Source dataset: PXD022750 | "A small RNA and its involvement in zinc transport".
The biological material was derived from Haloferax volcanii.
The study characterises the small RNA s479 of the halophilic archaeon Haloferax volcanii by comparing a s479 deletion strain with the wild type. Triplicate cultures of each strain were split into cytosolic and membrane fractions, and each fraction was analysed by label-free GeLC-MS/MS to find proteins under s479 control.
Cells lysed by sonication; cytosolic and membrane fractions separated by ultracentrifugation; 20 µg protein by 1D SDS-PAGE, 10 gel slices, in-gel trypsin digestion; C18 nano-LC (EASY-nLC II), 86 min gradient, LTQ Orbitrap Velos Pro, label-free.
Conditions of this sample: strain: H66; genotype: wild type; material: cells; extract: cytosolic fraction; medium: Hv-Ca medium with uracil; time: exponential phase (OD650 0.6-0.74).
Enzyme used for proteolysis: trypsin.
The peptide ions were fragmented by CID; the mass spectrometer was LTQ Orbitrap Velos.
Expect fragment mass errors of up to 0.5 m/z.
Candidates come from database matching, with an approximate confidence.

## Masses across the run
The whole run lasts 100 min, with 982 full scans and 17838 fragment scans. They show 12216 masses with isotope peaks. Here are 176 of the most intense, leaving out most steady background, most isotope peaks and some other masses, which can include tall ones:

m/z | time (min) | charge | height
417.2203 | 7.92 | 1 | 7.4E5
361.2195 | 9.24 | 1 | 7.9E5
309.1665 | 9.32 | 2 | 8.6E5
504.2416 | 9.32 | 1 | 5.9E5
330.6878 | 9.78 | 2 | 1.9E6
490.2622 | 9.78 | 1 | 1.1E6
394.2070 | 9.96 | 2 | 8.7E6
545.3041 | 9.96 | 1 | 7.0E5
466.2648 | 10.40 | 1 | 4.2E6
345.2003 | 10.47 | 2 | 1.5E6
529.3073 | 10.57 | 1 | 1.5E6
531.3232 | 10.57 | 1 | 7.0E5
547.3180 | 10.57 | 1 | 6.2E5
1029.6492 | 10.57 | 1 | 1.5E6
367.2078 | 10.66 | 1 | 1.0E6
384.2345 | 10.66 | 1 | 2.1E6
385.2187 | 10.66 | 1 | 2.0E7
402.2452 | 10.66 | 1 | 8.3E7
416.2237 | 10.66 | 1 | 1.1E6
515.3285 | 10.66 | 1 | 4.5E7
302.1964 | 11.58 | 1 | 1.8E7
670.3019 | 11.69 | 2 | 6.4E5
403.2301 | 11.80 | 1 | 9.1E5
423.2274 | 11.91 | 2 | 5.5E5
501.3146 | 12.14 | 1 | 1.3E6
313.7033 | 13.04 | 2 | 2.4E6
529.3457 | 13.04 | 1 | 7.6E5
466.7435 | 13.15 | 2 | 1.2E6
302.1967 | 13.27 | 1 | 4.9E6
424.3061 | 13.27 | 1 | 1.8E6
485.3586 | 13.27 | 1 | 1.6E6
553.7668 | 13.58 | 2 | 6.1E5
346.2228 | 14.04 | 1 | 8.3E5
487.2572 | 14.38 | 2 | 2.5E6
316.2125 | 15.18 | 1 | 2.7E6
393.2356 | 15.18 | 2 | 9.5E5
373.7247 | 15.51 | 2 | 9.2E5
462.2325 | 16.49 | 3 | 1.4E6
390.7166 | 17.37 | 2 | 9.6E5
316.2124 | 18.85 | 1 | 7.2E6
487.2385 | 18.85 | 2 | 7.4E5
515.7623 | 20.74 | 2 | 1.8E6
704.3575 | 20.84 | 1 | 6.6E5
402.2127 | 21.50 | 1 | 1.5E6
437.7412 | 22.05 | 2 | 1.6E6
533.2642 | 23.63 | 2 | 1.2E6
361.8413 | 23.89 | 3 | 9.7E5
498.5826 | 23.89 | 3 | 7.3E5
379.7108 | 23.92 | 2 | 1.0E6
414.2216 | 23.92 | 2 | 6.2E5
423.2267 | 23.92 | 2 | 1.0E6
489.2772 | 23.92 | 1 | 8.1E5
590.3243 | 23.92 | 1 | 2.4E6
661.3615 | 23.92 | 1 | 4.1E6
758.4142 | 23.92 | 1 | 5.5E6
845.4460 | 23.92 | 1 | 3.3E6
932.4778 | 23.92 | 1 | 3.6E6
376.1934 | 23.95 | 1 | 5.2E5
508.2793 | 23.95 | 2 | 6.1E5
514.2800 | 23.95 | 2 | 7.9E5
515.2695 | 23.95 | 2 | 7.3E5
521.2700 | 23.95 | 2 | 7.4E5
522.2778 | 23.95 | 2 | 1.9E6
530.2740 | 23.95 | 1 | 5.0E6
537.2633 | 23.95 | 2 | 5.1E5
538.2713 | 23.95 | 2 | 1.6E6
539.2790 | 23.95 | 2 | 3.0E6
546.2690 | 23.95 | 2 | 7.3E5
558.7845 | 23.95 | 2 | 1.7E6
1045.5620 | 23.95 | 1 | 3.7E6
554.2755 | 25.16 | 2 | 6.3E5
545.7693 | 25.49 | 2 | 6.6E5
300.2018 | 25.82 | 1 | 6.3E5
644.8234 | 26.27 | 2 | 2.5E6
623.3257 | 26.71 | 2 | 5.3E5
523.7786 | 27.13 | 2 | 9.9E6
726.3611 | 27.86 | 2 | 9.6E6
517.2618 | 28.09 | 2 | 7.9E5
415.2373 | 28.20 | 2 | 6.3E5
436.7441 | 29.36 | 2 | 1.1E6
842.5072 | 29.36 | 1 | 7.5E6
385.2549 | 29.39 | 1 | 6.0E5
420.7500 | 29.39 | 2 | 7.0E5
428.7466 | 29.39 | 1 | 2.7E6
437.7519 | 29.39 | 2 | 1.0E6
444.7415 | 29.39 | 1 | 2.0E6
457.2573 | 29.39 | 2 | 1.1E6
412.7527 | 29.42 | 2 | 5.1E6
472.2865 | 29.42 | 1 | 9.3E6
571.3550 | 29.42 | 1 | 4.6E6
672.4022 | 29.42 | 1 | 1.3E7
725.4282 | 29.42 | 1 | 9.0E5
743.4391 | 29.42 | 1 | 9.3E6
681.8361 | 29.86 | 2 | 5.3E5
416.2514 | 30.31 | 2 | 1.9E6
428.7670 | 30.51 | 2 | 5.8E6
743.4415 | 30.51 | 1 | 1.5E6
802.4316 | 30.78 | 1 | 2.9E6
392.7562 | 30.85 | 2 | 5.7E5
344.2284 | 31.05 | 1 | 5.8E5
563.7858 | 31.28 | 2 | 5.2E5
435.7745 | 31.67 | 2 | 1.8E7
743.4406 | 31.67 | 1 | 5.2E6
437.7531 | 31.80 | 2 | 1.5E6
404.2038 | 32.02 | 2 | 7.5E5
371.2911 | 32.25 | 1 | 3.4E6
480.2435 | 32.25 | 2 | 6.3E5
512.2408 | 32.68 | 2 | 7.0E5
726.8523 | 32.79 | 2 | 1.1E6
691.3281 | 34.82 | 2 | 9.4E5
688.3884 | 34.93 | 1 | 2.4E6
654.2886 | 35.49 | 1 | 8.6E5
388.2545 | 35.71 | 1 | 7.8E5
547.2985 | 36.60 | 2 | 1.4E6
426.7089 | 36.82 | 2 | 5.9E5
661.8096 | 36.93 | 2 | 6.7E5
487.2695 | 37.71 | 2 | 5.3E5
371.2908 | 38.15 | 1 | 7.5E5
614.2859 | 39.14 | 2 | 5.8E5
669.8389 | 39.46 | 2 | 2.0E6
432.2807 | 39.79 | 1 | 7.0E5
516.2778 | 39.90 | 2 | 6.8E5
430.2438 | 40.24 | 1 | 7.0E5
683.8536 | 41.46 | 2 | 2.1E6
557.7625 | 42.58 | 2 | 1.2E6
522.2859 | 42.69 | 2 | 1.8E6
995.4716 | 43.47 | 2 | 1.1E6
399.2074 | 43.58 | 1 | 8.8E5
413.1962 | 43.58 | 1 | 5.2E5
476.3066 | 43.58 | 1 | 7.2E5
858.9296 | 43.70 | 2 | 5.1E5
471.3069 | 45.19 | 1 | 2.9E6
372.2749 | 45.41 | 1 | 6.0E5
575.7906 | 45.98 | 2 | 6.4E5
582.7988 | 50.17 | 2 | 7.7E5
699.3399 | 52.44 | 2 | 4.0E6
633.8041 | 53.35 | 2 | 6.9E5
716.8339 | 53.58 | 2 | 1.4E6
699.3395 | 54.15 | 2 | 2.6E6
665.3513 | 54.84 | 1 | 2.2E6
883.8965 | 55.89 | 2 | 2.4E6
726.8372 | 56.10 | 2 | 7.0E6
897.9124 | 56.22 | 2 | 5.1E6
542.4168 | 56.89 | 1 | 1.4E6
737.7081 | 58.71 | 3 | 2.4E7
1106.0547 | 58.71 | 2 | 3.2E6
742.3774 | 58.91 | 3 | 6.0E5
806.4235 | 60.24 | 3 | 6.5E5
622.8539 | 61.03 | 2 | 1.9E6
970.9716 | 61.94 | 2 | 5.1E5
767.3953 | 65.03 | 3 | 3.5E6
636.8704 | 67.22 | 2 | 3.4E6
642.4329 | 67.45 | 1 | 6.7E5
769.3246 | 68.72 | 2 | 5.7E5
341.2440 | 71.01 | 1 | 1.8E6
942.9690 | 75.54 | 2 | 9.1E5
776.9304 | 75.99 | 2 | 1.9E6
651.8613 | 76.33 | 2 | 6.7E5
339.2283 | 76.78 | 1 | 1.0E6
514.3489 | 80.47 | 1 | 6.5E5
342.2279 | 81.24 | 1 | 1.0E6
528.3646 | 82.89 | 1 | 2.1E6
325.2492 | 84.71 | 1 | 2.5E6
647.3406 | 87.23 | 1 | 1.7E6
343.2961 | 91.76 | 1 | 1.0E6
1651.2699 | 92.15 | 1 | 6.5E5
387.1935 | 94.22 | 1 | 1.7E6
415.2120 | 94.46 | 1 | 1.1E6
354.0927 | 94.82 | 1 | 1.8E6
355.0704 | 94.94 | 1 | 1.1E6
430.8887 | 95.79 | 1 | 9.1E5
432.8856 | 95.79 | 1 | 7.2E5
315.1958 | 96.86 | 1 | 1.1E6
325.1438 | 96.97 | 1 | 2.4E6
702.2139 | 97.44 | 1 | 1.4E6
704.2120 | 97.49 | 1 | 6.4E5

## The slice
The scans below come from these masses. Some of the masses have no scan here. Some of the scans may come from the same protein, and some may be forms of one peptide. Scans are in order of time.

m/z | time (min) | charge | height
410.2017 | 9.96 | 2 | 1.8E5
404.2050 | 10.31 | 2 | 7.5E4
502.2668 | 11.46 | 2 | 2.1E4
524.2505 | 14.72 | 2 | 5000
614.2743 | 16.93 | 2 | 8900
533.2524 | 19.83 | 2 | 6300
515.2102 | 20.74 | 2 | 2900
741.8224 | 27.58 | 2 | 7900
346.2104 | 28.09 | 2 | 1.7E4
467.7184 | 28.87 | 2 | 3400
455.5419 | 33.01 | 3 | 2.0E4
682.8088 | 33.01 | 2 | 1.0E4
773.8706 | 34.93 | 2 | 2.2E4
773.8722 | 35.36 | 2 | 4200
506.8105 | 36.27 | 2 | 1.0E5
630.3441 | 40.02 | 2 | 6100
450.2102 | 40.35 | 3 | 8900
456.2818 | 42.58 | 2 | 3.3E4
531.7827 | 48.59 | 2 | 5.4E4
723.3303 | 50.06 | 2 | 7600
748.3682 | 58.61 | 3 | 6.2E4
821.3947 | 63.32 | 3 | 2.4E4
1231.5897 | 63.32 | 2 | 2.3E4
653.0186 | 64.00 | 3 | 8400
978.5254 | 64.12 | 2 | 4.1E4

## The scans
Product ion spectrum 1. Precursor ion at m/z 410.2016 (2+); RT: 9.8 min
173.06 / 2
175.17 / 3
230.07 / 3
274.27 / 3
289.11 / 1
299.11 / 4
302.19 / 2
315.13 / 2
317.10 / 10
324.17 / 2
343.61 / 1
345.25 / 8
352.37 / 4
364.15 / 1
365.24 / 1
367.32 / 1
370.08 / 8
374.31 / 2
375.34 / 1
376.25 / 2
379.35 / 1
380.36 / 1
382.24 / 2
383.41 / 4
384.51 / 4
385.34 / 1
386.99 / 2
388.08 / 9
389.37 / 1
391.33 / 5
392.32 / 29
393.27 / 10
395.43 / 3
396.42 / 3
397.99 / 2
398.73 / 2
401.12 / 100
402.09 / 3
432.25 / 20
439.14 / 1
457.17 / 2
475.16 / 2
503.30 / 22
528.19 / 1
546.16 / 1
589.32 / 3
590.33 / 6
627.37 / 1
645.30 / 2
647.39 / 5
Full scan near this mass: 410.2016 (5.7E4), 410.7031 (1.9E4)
Marked peaks: y1 = 175.17 | b3 = 230.07 | y2 = 274.27 | b4-H2O = 299.11 | b4 = 317.10 | y3 = 345.25 | b5-H2O = 370.08 | b5 = 388.08 | precursor-H2O^2 = 401.12 | y4 = 432.25 | b6-H2O = 457.17 | b6 = 475.16 | y5 = 503.30 | y6 = 590.33 | b8 = 645.30 | y7 = 647.39
Likeliest peptide: DGGSASAVR
How sure: confident, 99%

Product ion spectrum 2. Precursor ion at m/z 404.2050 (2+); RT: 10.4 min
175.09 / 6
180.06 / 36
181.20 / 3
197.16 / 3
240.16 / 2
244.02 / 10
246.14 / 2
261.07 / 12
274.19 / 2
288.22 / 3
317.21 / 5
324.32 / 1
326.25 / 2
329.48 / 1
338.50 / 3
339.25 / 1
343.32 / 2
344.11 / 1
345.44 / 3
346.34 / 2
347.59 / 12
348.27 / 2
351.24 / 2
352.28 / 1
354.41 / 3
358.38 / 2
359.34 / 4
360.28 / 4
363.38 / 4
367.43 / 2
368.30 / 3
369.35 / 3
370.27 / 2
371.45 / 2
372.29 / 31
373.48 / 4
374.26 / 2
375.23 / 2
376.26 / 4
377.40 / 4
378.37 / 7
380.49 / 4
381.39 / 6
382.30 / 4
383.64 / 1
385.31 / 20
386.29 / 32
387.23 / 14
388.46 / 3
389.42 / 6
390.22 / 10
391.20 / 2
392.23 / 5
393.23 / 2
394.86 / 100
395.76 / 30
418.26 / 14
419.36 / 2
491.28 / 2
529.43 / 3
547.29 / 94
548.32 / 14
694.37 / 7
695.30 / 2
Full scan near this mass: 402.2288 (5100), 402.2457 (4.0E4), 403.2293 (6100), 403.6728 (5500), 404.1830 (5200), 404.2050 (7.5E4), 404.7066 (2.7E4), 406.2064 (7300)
Marked peaks: y1 = 175.09 | b2 = 261.07 | y3 = 317.21 | y6^2 = 347.59 | b3 = 390.22 | b3 isotope = 391.20 | precursor-H2O^2 = 394.86 | y4 = 418.26 | y4 isotope = 419.36 | y5 = 547.29 | y5 isotope = 548.32 | y6 = 694.37 | y6 isotope = 695.30
Likeliest peptide: LM[Oxidation]ETAAR
How sure: confident, 99%

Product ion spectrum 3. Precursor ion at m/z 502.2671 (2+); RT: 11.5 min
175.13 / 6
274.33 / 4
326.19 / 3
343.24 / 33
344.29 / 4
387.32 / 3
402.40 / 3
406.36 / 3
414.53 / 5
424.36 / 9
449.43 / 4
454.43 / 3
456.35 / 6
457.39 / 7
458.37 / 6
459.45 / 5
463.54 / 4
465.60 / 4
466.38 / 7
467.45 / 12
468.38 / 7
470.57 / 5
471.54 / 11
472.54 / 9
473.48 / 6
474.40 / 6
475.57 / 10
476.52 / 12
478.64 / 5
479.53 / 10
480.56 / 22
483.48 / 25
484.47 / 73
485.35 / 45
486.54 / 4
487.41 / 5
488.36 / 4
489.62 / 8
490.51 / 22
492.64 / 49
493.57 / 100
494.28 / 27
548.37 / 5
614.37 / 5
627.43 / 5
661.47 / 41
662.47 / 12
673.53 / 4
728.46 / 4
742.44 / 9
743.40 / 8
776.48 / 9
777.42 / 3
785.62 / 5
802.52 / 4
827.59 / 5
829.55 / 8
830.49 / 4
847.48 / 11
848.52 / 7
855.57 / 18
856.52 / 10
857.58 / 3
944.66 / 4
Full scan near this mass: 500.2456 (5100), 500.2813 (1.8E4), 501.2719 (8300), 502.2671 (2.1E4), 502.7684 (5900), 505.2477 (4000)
Marked peaks: y1 = 175.13 | b3-NH3 = 326.19 | b3 = 343.24 | y8^2 = 424.36 | b4 = 456.35 | y4-NH3 = 474.40 | precursor-H2O^2 = 493.57 | y5 = 548.37 | b6 = 627.43 | y6 = 661.47 | y6 isotope = 662.47 | b7 = 728.46 | y7 = 776.48 | y7 isotope = 777.42 | b8 = 829.55 | y8 = 847.48 | y8 isotope = 848.52
Likeliest peptide: RADIGNTTR
How sure: confident, 99%

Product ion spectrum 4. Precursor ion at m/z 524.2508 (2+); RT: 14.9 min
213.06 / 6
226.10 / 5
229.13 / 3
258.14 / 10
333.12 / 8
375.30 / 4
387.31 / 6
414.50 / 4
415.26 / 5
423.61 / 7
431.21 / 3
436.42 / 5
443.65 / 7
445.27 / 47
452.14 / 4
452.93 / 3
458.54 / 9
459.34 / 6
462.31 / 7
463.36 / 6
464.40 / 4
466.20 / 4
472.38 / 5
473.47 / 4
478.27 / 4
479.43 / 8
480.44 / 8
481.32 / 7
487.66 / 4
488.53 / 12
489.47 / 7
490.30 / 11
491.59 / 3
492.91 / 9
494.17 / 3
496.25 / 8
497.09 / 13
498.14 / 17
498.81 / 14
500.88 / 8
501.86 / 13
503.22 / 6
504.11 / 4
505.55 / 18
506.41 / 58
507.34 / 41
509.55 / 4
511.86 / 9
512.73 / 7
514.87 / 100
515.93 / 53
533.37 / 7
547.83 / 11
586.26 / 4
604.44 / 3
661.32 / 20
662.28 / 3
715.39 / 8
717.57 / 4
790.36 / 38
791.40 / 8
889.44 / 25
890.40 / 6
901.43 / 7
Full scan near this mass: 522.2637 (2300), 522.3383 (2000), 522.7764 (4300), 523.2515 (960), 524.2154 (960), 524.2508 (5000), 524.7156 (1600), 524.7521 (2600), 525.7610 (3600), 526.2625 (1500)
Marked peaks: b3 = 258.14 | y3 = 333.12 | y8^2 = 445.27 | y4 = 462.31 | b5-NH3 = 498.14 | precursor-H2O^2 = 514.87 | b6 = 586.26 | y6 = 661.32 | y6 isotope = 662.28 | b7 = 715.39 | y7 = 790.36 | y7 isotope = 791.40 | y8 = 889.44 | y8 isotope = 890.40 | b9 = 901.43
Likeliest peptide: SAVEQAEGEK
How sure: confident, 99%

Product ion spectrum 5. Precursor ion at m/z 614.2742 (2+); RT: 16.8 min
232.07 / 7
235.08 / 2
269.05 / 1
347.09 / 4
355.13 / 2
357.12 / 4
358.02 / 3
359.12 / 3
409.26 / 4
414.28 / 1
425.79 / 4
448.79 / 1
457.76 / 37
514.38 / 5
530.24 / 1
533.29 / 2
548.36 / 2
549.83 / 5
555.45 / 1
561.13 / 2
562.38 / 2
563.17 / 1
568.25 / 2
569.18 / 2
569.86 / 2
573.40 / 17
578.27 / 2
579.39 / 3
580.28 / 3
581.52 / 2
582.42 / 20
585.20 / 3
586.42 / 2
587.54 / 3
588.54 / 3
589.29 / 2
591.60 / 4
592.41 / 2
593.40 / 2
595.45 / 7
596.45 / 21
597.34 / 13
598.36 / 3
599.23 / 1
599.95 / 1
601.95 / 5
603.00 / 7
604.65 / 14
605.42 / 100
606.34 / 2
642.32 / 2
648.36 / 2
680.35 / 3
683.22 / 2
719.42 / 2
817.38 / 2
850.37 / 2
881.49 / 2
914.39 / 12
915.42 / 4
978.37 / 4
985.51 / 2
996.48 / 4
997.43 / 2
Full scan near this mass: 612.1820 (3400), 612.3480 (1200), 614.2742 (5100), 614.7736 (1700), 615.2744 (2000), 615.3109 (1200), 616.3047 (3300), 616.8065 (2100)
Marked peaks: y2 = 232.07 | y3 = 347.09 | y7^2 = 409.26 | y8^2 = 457.76 | y9^2 = 514.38 | y5 = 533.29 | y10^2 = 549.83 | precursor-H2O^2 = 605.42 | y6 = 680.35 | y8 = 914.39 | y8 isotope = 915.42 | b9-H2O = 978.37 | b9 = 996.48 | b9 isotope = 997.43
Likeliest peptide: EALPHM[Oxidation]ADDGR
How sure: confident, 99%

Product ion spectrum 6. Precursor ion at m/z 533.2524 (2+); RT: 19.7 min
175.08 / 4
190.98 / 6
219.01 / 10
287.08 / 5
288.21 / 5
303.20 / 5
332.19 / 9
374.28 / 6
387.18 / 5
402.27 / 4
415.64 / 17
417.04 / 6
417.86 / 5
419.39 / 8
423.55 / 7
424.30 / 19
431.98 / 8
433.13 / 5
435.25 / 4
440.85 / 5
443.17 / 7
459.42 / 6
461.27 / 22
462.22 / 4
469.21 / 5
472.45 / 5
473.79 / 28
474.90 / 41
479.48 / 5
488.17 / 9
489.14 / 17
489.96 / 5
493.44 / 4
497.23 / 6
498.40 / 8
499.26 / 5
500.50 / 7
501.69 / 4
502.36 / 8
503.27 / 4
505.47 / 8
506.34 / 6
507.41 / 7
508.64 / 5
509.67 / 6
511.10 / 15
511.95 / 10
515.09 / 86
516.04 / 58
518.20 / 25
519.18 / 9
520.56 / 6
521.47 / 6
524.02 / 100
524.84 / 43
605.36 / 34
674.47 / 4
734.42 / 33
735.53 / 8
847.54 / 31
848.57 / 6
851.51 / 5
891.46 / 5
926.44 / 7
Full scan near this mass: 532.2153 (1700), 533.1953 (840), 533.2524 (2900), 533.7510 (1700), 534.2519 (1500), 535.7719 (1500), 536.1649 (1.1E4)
Marked peaks: y1 = 175.08 | b2 = 219.01 | y2 = 303.20 | b3 = 332.19 | y3 = 374.28 | y8^2 = 424.30 | b4 or y4 = 461.27 | y5 = 518.20 | y5 isotope = 519.18 | precursor-H2O^2 = 524.02 | y6 = 605.36 | y7 = 734.42 | y7 isotope = 735.53 | y8 = 847.54 | y8 isotope = 848.57 | b9 = 891.46
Likeliest peptide: SMLESGSAQR
How sure: confident, 99%

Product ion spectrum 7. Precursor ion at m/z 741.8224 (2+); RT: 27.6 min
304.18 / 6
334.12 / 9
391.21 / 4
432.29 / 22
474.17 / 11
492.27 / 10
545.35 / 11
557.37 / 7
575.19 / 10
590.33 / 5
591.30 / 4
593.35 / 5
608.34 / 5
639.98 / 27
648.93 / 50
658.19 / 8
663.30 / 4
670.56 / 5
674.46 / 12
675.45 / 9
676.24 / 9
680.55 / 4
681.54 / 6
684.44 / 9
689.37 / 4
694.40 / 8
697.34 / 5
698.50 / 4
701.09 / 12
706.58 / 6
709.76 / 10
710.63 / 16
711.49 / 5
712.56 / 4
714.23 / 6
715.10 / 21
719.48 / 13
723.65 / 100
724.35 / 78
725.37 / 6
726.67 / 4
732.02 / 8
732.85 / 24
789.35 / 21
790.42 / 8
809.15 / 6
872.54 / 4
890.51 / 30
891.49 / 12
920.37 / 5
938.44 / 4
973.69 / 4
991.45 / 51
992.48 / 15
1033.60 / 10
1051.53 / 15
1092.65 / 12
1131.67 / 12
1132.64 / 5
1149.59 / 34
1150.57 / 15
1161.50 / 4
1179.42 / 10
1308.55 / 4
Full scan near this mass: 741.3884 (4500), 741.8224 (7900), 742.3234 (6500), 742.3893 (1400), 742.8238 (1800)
Marked peaks: y2 = 304.18 | b3 = 334.12 | b4 = 391.21 | y3 = 432.29 | b5-H2O = 474.17 | b5 = 492.27 | y4 = 545.35 | b6-H2O or y10^2 = 575.19 | b6 = 593.35 | y11-H2O^2 = 639.98 | y11^2 = 648.93 | y5 = 674.46 | y12^2 = 684.44 | b7 = 694.40 | precursor-H2O^2 = 732.85 | y6 = 789.35 | y6 isotope = 790.42 | y7-H2O = 872.54 | y7 = 890.51 | y7 isotope = 891.49 | b9-H2O = 920.37 | b9 = 938.44 | y8 = 991.45 | y8 isotope = 992.48 | b10 = 1051.53 | y9 = 1092.65 | y10-H2O = 1131.67 | y10 = 1149.59 | y10 isotope = 1150.57 | b11-H2O = 1161.50 | b11 = 1179.42 | b12 = 1308.55
Likeliest peptide: DAM[Oxidation]GTTTDELQER
How sure: confident, 99%

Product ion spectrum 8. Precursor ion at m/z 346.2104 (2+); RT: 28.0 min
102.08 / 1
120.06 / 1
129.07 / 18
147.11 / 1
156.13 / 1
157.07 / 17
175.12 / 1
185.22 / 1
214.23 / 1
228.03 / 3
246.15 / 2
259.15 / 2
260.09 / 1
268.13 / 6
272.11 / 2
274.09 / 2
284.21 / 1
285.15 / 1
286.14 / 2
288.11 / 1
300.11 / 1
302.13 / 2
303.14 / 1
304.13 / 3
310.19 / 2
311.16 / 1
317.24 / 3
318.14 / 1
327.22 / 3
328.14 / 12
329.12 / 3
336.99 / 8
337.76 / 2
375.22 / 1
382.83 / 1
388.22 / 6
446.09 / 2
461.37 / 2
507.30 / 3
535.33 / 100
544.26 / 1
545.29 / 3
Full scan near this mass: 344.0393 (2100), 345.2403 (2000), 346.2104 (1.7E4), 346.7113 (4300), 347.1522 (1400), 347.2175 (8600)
Marked peaks: a2 or y1-H2O = 129.07 | b2 = 157.07 | y5^2 = 268.13 | b3-H2O = 286.14 | b3 = 304.13 | y3 = 317.24 | precursor-H2O^2 = 336.99 | y4 = 388.22 | y5 = 535.33 | b6 = 545.29
Likeliest peptide: GVFAAVK
How sure: confident, 99%

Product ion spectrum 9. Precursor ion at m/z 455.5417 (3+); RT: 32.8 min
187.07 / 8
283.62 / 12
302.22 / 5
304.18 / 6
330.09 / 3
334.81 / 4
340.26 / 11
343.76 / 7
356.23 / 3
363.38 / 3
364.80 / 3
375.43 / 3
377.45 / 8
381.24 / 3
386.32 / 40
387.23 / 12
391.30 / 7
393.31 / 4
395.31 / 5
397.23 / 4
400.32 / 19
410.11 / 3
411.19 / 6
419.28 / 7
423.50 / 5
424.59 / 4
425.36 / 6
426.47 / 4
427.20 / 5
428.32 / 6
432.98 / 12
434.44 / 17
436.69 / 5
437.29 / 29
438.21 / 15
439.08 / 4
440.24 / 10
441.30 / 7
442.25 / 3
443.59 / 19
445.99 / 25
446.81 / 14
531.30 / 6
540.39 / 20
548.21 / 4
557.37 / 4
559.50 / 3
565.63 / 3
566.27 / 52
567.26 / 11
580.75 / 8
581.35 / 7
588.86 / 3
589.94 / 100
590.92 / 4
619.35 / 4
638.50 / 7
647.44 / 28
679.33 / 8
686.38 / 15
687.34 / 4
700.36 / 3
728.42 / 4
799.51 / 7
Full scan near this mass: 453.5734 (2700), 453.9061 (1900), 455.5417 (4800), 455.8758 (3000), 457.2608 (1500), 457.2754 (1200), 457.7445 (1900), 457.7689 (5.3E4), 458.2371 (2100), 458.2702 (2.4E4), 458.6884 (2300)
Marked peaks: b2 = 187.07 | y4^2 = 283.62 | y2 = 304.18 | y5^2 = 340.26 | b7^2 = 400.32 | y8^2 = 540.39 | b5 = 557.37 | y4 = 566.27 | y4 isotope = 567.26 | y9-H2O^2 = 580.75 | y9^2 = 589.94 | y10^2 = 647.44 | y5 = 679.33 | b6 = 686.38 | b6 isotope = 687.34 | b7 = 799.51
Likeliest peptide: ADVRDELDM[Oxidation]ER
How sure: confident, 99%

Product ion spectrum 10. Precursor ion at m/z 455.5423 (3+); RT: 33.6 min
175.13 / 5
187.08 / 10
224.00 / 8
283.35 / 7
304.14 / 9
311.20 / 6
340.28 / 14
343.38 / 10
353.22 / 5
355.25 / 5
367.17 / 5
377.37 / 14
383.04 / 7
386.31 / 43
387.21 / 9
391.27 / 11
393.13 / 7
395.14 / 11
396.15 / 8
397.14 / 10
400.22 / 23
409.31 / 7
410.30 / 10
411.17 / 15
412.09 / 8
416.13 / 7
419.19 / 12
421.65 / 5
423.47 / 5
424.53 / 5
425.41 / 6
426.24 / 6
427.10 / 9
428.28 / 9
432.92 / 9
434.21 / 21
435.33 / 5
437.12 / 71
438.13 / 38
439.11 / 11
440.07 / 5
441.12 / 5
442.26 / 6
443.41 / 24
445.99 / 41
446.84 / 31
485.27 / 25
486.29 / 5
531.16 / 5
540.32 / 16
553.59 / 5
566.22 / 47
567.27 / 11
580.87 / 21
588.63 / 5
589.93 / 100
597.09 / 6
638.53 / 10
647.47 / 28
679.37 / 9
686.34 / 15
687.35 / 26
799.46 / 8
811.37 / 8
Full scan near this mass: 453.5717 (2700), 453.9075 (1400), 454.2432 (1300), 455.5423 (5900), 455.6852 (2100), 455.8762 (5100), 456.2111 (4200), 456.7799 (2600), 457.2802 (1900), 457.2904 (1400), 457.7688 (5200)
Same precursor as scan 9. The peaks in common include that scan's b7^2, y2, y4, y5, y5^2, y8^2, y9^2 and y10^2.
Marked peaks: y1 = 175.13 | b2 = 187.08 | y2 = 304.14 | y5^2 = 340.28 | b7-H2O^2 = 391.27 | b7^2 = 400.22 | y3-NH3 = 434.21 | y3-NH3 isotope = 435.33 | b4 = 442.26 | y8^2 = 540.32 | y4 = 566.22 | y4 isotope = 567.27 | y9^2 = 589.93 | y10^2 = 647.47 | y5 = 679.37 | b6 = 686.34 | b7 = 799.46
Likeliest peptide: ADVRDELDM[Oxidation]ER
How sure: confident, 99%

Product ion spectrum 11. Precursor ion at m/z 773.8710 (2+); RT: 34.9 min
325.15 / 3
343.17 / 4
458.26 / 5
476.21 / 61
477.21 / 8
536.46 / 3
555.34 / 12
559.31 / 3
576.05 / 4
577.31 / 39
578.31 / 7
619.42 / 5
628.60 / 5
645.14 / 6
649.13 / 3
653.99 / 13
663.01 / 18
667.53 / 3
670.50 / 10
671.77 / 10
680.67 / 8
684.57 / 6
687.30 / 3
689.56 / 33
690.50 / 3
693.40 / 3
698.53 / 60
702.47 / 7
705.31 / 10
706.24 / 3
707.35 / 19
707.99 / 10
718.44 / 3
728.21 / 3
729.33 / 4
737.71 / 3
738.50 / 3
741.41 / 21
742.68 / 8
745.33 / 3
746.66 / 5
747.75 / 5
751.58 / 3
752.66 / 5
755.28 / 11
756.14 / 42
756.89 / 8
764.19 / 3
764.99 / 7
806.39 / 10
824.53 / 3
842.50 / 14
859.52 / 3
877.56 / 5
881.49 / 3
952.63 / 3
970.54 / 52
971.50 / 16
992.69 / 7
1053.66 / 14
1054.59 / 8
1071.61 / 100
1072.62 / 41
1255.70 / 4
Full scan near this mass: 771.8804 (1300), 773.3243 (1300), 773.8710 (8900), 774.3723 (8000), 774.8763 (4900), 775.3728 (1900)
Marked peaks: y5-H2O = 458.26 | y5 = 476.21 | y5 isotope = 477.21 | b5 = 555.34 | y6-H2O = 559.31 | y6 = 577.31 | y6 isotope = 578.31 | b13-H2O^2 = 663.01 | b6 = 670.50 | b13^2 = 671.77 | y7-H2O = 687.30 | y7 = 705.31 | y7 isotope = 706.24 | b14^2 = 707.35 | b7 = 741.41 | precursor-H2O^2 = 764.99 | y8 = 806.39 | b8-H2O = 824.53 | b8 = 842.50 | y9 = 877.56 | b9-H2O = 952.63 | b9 = 970.54 | b9 isotope = 971.50 | b10-H2O = 1053.66 | b10 = 1071.61 | b10 isotope = 1072.62 | b12 = 1255.70
Likeliest peptide: RLDGIDATQTPSSAD
How sure: confident, 99%

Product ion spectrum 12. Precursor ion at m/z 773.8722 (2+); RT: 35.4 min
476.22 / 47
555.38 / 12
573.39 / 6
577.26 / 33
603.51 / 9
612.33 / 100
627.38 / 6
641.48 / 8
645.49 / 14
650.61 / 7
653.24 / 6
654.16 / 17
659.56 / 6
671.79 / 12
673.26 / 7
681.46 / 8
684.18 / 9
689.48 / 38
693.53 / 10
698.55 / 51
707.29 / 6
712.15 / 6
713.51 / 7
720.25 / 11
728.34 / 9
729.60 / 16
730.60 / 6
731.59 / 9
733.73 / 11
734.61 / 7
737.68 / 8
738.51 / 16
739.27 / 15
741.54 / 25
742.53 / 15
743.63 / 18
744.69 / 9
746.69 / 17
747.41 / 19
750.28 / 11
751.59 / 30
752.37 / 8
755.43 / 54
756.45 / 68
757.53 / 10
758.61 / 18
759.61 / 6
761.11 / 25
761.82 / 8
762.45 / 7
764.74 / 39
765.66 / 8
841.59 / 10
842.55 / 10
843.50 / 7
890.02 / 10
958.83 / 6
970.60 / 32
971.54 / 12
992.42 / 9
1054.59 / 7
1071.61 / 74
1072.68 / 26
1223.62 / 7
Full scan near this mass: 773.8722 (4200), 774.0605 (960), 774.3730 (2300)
The same precursor as scan 11 and at about the same time. Recurring here: that scan's b5, b7, b8, b9, b10, y5 and y6.
Marked peaks: y5 = 476.22 | b5 = 555.38 | y6 = 577.26 | b6-NH3 = 653.24 | a7 = 713.51 | b7 = 741.54 | b7 isotope = 742.53 | precursor-H2O^2 = 764.74 | b8 = 842.55 | b8 isotope = 843.50 | b9 = 970.60 | b9 isotope = 971.54 | y10 = 992.42 | b10-NH3 = 1054.59 | b10 = 1071.61 | b10 isotope = 1072.68
Likeliest peptide: RLDGIDATQTPSSAD
How sure: confident, 99%

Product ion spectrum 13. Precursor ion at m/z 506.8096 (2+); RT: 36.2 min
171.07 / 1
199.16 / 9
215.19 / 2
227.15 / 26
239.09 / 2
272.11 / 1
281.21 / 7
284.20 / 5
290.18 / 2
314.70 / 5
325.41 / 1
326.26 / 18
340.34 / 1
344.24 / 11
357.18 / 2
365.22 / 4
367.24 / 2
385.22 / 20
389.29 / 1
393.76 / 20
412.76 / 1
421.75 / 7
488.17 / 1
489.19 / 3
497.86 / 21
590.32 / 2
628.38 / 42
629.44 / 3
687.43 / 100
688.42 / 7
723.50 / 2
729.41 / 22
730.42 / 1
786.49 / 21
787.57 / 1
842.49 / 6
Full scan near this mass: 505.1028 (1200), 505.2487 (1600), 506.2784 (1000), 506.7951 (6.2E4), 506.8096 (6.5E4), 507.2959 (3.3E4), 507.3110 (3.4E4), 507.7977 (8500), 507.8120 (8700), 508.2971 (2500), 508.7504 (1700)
Marked peaks: a2 = 199.16 | b2 = 227.15 | b3 = 326.26 | y7^2 = 344.24 | y8^2 = 393.76 | precursor-H2O^2 = 497.86 | y7 = 687.43 | y7 isotope = 688.42 | y8 = 786.49 | y8 isotope = 787.57
Likeliest peptide: ILVPSGSIAR
How sure: possible, 55%
Competing matches: another sequence or form - possible, 45%

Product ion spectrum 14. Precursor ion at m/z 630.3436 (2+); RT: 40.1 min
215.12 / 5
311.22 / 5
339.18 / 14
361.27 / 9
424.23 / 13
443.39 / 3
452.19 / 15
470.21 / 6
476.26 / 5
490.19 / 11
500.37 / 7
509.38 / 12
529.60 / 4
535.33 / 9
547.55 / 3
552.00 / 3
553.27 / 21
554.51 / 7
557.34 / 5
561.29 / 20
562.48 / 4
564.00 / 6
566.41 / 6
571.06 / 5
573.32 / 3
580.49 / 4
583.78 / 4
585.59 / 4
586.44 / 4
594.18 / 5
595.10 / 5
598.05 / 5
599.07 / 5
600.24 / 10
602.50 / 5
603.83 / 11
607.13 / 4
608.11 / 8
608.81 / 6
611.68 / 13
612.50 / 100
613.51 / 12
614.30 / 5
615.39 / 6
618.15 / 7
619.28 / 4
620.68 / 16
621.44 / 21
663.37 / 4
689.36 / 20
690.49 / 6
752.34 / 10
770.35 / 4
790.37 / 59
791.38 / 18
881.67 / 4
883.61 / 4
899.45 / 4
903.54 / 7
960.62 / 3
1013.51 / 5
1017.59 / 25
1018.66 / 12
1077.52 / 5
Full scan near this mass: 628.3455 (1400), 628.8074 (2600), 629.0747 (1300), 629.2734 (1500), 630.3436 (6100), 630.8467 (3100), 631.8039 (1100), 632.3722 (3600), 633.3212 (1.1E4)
Marked peaks: a2 = 215.12 | b4-H2O = 339.18 | y3 = 361.27 | b5-H2O = 452.19 | b5 = 470.21 | y4 = 490.19 | y10^2 = 509.38 | b6-H2O = 553.27 | y5 = 561.29 | y5 isotope = 562.48 | precursor-H2O^2 = 621.44 | y6 = 689.36 | y6 isotope = 690.49 | b8-H2O = 752.34 | b8 = 770.35 | y7 = 790.37 | y7 isotope = 791.38 | b9 = 899.45 | y8 = 903.54 | y9 = 960.62 | y10 = 1017.59 | y10 isotope = 1018.66
Likeliest peptide: EIGGLTQAETLK
How sure: confident, 99%

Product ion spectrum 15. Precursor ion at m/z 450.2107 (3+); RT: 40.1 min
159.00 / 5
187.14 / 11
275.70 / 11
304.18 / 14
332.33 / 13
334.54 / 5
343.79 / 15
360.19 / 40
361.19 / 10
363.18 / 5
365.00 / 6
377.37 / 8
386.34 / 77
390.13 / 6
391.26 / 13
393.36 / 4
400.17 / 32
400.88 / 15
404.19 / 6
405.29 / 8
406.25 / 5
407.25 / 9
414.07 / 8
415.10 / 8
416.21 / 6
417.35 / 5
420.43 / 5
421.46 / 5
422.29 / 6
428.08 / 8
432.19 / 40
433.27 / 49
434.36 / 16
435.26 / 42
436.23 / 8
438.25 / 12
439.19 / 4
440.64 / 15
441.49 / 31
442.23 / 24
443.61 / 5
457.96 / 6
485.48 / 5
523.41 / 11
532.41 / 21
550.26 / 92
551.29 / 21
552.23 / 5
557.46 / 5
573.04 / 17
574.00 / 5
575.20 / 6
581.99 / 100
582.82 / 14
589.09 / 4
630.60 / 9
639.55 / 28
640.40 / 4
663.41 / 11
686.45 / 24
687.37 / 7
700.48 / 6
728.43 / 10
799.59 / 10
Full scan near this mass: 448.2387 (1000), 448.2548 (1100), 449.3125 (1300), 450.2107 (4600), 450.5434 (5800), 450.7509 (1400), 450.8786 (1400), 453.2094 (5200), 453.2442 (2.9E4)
Against scan 9, the neutral mass is about 15.99 Da lighter. The peaks in common include scan 9's b2, b5, b6, b7^2 and y2. Shifted by that mass, divided by the ion's charge: scan 9's y4 to 550.26, y4^2 to 275.70, y5 to 663.41, y5^2 to 332.33, y8^2 to 532.41.
Marked peaks: b2 = 187.14 | y4^2 = 275.70 | y2 = 304.18 | y5^2 = 332.33 | b6^2 = 343.79 | b7-H2O^2 = 391.26 | b7^2 = 400.17 | y3 = 435.26 | y3 isotope = 436.23 | b4 = 442.23 | b8^2 = 457.96 | b9^2 or y8-H2O^2 = 523.41 | y8^2 = 532.41 | y4 = 550.26 | y4 isotope = 551.29 | b5 = 557.46 | y9^2 = 581.99 | y10^2 = 639.55 | y5 = 663.41 | b6 = 686.45 | b6 isotope = 687.37
Likeliest peptide: ADVRDELDMER
How sure: confident, 99%

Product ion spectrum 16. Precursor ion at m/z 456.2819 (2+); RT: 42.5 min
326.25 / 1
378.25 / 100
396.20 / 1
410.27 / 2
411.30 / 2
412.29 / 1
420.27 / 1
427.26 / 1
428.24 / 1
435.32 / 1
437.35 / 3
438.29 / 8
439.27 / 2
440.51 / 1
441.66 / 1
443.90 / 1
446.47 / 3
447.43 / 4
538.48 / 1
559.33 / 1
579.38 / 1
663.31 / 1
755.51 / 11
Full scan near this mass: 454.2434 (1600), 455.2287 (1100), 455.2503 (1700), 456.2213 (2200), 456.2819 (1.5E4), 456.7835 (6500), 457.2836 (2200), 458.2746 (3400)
Marked peaks: y7^2 = 378.25 | a5 = 438.29 | y4 = 446.47 | precursor-H2O^2 = 447.43 | y7 = 755.51
Likeliest peptide: GVPVLLDAK
How sure: confident, 99%

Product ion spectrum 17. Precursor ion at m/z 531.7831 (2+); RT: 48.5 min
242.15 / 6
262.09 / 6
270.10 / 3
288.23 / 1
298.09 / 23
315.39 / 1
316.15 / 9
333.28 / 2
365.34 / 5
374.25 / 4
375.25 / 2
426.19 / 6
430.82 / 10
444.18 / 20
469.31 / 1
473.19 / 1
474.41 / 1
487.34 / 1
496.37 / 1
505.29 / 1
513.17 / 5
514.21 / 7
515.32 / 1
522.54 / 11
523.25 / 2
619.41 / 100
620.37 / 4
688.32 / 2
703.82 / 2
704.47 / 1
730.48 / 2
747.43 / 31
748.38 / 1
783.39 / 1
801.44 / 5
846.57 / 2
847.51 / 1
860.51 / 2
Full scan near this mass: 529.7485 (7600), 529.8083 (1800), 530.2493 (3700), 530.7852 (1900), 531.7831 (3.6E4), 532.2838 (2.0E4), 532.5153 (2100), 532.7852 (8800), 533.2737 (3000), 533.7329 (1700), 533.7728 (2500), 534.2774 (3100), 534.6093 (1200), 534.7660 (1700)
Marked peaks: y2 = 262.09 | b3-H2O = 298.09 | b3 = 316.15 | y6-H2O^2 = 365.34 | y6^2 = 374.25 | b4-H2O = 426.19 | y7^2 = 430.82 | b4 = 444.18 | y5 = 619.41 | y5 isotope = 620.37 | y6 = 747.43 | y6 isotope = 748.38 | b7 = 801.44
Likeliest peptide: DSIQPFLSR
How sure: confident, 99%

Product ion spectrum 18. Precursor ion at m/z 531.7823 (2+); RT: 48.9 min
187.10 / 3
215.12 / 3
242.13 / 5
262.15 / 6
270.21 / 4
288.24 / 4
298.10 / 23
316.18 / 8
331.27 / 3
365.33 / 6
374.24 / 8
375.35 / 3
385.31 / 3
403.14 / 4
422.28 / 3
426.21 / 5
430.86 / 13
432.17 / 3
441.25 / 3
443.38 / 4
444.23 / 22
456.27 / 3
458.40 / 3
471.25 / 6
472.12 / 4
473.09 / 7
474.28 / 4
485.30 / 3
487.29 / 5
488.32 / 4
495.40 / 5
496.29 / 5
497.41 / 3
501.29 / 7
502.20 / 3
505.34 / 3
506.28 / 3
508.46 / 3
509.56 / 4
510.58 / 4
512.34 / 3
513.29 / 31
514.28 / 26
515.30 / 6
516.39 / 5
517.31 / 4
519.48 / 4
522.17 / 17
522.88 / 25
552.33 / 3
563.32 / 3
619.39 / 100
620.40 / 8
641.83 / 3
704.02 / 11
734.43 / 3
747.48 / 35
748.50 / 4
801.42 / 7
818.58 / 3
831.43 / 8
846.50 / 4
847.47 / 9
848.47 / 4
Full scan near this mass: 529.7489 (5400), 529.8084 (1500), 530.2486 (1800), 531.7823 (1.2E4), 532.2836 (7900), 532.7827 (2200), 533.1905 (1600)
The same precursor as scan 17 and at about the same time. Shared peaks include that scan's b3, b4, b7, y2, y5, y6 and y7^2.
Marked peaks: y2 = 262.15 | a3 = 288.24 | b3-H2O = 298.10 | b3 = 316.18 | b4-H2O = 426.21 | y7^2 = 430.86 | b4 = 444.23 | y4-NH3 = 505.34 | a5 = 513.29 | precursor-H2O^2 = 522.88 | y5 = 619.39 | y5 isotope = 620.40 | y6 = 747.48 | y6 isotope = 748.50 | b7 = 801.42
Likeliest peptide: DSIQPFLSR
How sure: confident, 99%

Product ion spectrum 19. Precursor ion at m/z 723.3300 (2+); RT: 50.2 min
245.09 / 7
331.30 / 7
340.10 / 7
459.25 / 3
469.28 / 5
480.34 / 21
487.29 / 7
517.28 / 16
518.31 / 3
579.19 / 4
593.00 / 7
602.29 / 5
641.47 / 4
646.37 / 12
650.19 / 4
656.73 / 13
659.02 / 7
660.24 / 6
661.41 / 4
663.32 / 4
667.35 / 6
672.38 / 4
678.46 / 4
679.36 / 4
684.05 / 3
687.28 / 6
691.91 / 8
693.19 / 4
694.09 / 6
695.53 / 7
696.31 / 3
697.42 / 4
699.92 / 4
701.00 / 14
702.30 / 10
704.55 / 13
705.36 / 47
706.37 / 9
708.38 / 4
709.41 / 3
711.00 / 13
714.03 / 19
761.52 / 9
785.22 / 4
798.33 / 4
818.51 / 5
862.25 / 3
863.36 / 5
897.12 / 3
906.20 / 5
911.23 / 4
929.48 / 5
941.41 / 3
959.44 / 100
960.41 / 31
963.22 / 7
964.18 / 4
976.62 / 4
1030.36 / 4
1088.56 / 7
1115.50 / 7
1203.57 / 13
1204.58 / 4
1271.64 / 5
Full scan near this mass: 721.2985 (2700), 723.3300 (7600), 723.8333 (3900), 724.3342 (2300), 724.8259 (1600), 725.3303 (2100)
Marked peaks: y3 = 331.30 | b3-H2O = 340.10 | a4 = 459.25 | b4-H2O = 469.28 | y8^2 = 480.34 | b4 = 487.29 | y4 = 517.28 | y4 isotope = 518.31 | y10^2 = 602.29 | y5 = 646.37 | b6-H2O = 667.35 | precursor-H2O^2 = 714.03 | y6 = 761.52 | b8 = 929.48 | y8-H2O = 941.41 | y8 = 959.44 | y8 isotope = 960.41 | y9 = 1088.56 | b9 = 1115.50 | y10 = 1203.57 | y10 isotope = 1204.58 | b11 = 1271.64
Likeliest peptide: ELDEPTDEWGVR
How sure: confident, 99%

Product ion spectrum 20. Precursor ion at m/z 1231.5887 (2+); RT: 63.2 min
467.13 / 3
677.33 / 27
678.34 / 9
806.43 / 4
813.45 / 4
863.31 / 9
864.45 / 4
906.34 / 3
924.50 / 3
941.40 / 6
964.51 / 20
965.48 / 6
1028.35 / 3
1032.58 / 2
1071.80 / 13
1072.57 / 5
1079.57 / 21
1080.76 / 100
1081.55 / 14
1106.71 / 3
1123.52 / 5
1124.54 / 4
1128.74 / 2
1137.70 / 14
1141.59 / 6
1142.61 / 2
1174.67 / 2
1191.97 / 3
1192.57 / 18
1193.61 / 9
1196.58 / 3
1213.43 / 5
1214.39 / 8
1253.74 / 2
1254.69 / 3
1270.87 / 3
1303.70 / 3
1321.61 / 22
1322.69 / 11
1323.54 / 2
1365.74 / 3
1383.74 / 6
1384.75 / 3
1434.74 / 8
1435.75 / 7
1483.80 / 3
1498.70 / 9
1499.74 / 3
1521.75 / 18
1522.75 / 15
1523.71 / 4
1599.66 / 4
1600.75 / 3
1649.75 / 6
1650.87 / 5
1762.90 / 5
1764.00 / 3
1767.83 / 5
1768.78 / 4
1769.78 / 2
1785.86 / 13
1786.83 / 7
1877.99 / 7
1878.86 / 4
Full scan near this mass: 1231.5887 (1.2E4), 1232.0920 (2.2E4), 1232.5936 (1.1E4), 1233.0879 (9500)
Marked peaks: y3 = 467.13 | y5 = 677.33 | y5 isotope = 678.34 | y6 = 806.43 | b9 = 813.45 | y7 = 863.31 | y7 isotope = 864.45 | b10-NH3 = 924.50 | b10 = 941.40 | y8 = 964.51 | y8 isotope = 965.48 | b11 = 1028.35 | y20-H2O^2 = 1071.80 | y9 = 1079.57 | y20^2 = 1080.76 | b12-H2O = 1123.52 | y21^2 = 1137.70 | b12 = 1141.59 | b12 isotope = 1142.61 | y10-H2O = 1174.67 | y10 = 1192.57 | y10 isotope = 1193.61 | y11-H2O = 1303.70 | y11 = 1321.61 | y11 isotope = 1322.69 | b14-H2O = 1365.74 | b14 = 1383.74 | b14 isotope = 1384.75 | y12 = 1434.74 | y12 isotope = 1435.75 | b15 = 1498.70 | b15 isotope = 1499.74 | y13 = 1521.75 | y13 isotope = 1522.75 | b16 = 1599.66 | b16 isotope = 1600.75 | y14 = 1649.75 | y14 isotope = 1650.87 | y15 = 1762.90 | y15 isotope = 1764.00 | b18-H2O = 1767.83 | b18 = 1785.86 | b18 isotope = 1786.83 | y16 = 1877.99 | y16 isotope = 1878.86
Likeliest peptide: TSNPGGADLQSLELDTGEPLYER
How sure: confident, 99%

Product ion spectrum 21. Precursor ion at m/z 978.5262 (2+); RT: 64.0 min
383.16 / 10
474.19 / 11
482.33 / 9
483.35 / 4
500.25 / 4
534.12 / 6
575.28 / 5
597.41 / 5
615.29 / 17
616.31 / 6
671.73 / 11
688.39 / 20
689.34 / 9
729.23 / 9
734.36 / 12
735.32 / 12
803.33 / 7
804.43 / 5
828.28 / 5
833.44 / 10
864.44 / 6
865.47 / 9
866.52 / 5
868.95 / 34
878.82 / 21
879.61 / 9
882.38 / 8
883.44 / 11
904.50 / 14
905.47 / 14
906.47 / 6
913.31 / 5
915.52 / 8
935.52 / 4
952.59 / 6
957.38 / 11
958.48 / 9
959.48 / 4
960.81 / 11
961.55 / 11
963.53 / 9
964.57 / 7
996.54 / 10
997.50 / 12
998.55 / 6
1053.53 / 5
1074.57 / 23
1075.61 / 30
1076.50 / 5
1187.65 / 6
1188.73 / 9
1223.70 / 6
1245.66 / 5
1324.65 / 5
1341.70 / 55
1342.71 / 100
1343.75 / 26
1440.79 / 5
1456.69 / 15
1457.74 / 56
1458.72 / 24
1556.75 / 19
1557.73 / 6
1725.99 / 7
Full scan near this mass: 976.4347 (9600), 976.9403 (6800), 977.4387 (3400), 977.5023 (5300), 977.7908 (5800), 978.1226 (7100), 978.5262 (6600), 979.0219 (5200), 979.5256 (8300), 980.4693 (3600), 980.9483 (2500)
Marked peaks: b4-H2O = 383.16 | y5 = 474.19 | b5-H2O = 482.33 | b5 = 500.25 | y6 = 575.28 | b6-H2O = 597.41 | b6 = 615.29 | b6 isotope = 616.31 | y7 = 688.39 | y7 isotope = 689.34 | y8 = 803.33 | y8 isotope = 804.43 | b9-H2O = 864.44 | b9-NH3 = 865.47 | b9-NH3 isotope = 866.52 | b9 = 882.38 | y9 = 904.50 | y10-H2O = 957.38 | b10-H2O = 963.53 | y11 = 1074.57 | y12 = 1187.65 | y14-NH3 = 1324.65 | y14 = 1341.70 | y15 = 1456.69
Likeliest peptide: TVTVVDPGLVATDLTGGQGR
How sure: confident, 99%

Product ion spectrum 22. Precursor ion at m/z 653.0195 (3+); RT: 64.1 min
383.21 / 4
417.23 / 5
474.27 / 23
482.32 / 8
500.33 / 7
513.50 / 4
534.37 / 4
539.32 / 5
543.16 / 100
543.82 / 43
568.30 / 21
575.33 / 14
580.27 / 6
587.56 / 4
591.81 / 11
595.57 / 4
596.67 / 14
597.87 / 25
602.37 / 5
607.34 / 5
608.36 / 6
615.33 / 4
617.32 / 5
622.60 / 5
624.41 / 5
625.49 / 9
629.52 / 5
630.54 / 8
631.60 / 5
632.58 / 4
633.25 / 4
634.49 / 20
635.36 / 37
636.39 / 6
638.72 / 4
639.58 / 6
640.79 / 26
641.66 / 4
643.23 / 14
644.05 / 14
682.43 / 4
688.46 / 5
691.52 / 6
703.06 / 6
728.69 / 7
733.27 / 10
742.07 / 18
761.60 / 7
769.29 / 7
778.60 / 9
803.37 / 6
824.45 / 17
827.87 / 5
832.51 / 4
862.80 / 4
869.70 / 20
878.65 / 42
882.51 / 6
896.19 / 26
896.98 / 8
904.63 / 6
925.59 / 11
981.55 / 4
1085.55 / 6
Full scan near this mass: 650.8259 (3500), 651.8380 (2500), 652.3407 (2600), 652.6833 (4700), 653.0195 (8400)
Marked peaks: b4-H2O = 383.21 | y4 = 417.23 | y5 = 474.27 | b5-H2O or b10-H2O^2 = 482.32 | b5 = 500.33 | b12-H2O^2 = 568.30 | y6 = 575.33 | b6 = 615.33 | y7 = 688.46 | b15^2 = 742.07 | y16^2 = 778.60 | y8 = 803.37 | y18-H2O^2 = 869.70 | y18^2 = 878.65 | b9 = 882.51 | b10 = 981.55
Likeliest peptide: TVTVVDPGLVATDLTGGQGR with an M+1 precursor
How sure: confident, 99%

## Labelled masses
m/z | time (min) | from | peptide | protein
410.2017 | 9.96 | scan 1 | DGGSASAVR | SDR family oxidoreductase (A0A8T5CIZ1)
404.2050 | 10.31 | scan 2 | LM[Oxidation]ETAAR | SDR family oxidoreductase (A0A8T5CIZ1)
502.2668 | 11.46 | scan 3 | RADIGNTTR | pyrF
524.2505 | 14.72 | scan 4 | SAVEQAEGEK | SPFH/Band 7/PHB domain protein (A0A8T5C5A1)
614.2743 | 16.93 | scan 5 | EALPHM[Oxidation]ADDGR | SDR family oxidoreductase (A0A8T5CIZ1)
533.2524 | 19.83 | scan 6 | SMLESGSAQR | GntP family permease (A0A6C0UXD2)
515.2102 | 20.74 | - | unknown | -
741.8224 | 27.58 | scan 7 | DAM[Oxidation]GTTTDELQER | a variant or close relative of GntP family permease (A0A6C0UXD2)
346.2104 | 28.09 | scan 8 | GVFAAVK | SDR family oxidoreductase (A0A8T5CIZ1)
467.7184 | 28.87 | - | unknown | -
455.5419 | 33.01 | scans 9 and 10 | ADVRDELDM[Oxidation]ER | SDR family oxidoreductase (A0A8T5CIZ1)
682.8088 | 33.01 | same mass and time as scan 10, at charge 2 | ADVRDELDM[Oxidation]ER | SDR family oxidoreductase (A0A8T5CIZ1)
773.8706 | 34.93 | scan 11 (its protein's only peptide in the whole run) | RLDGIDATQTPSSAD | MFS transporter (A0A8T5CJK6) (rests on one peptide)
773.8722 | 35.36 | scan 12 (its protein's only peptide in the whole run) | RLDGIDATQTPSSAD | MFS transporter (A0A8T5CJK6) (rests on one peptide)
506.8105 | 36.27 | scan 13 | ILVPSGSIAR (uncertain) | SDR family oxidoreductase (A0A8T5CIZ1), if the peptide is right
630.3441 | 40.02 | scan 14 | EIGGLTQAETLK | GntP family permease (A0A6C0UXD2)
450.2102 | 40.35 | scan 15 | ADVRDELDMER | SDR family oxidoreductase (A0A8T5CIZ1)
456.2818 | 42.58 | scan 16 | GVPVLLDAK | pyrF
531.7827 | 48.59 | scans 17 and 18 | DSIQPFLSR | pyrF
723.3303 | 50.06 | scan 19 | ELDEPTDEWGVR | SPFH/Band 7/PHB domain protein (A0A8T5C5A1)
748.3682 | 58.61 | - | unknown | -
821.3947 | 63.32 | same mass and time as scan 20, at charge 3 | TSNPGGADLQSLELDTGEPLYER | pyrF
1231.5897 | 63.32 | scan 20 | TSNPGGADLQSLELDTGEPLYER | pyrF
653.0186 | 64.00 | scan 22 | TVTVVDPGLVATDLTGGQGR with an M+1 precursor | SDR family oxidoreductase (A0A8T5CIZ1)
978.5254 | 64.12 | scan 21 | TVTVVDPGLVATDLTGGQGR | SDR family oxidoreductase (A0A8T5CIZ1)

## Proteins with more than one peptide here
- Scans 1, 2, 5, 8, 9, 10, 15, 21 and 22: 6 peptides of SDR family oxidoreductase (JK351_03795, A0A8T5CIZ1). These scans cover residues 50-76, 118-135 and 175-194 of its 230 residues. Scan 13 may belong here too.
- Scans 3, 16, 17, 18 and 20: 4 peptides of Orotidine 5'-phosphate decarboxylase (pyrF, A0A8T5C813). These scans cover residues 85-102, 123-131 and 142-164 of its 265 residues.
- Scans 4 and 19: 2 peptides of SPFH/Band 7/PHB domain protein (JK351_13785, A0A8T5C5A1). These scans cover residues 154-165 and 207-216 of its 424 residues.
- Scans 6, 7 and 14: 3 peptides of GntP family permease (FQA18_12310, A0A6C0UXD2) or of its close relatives.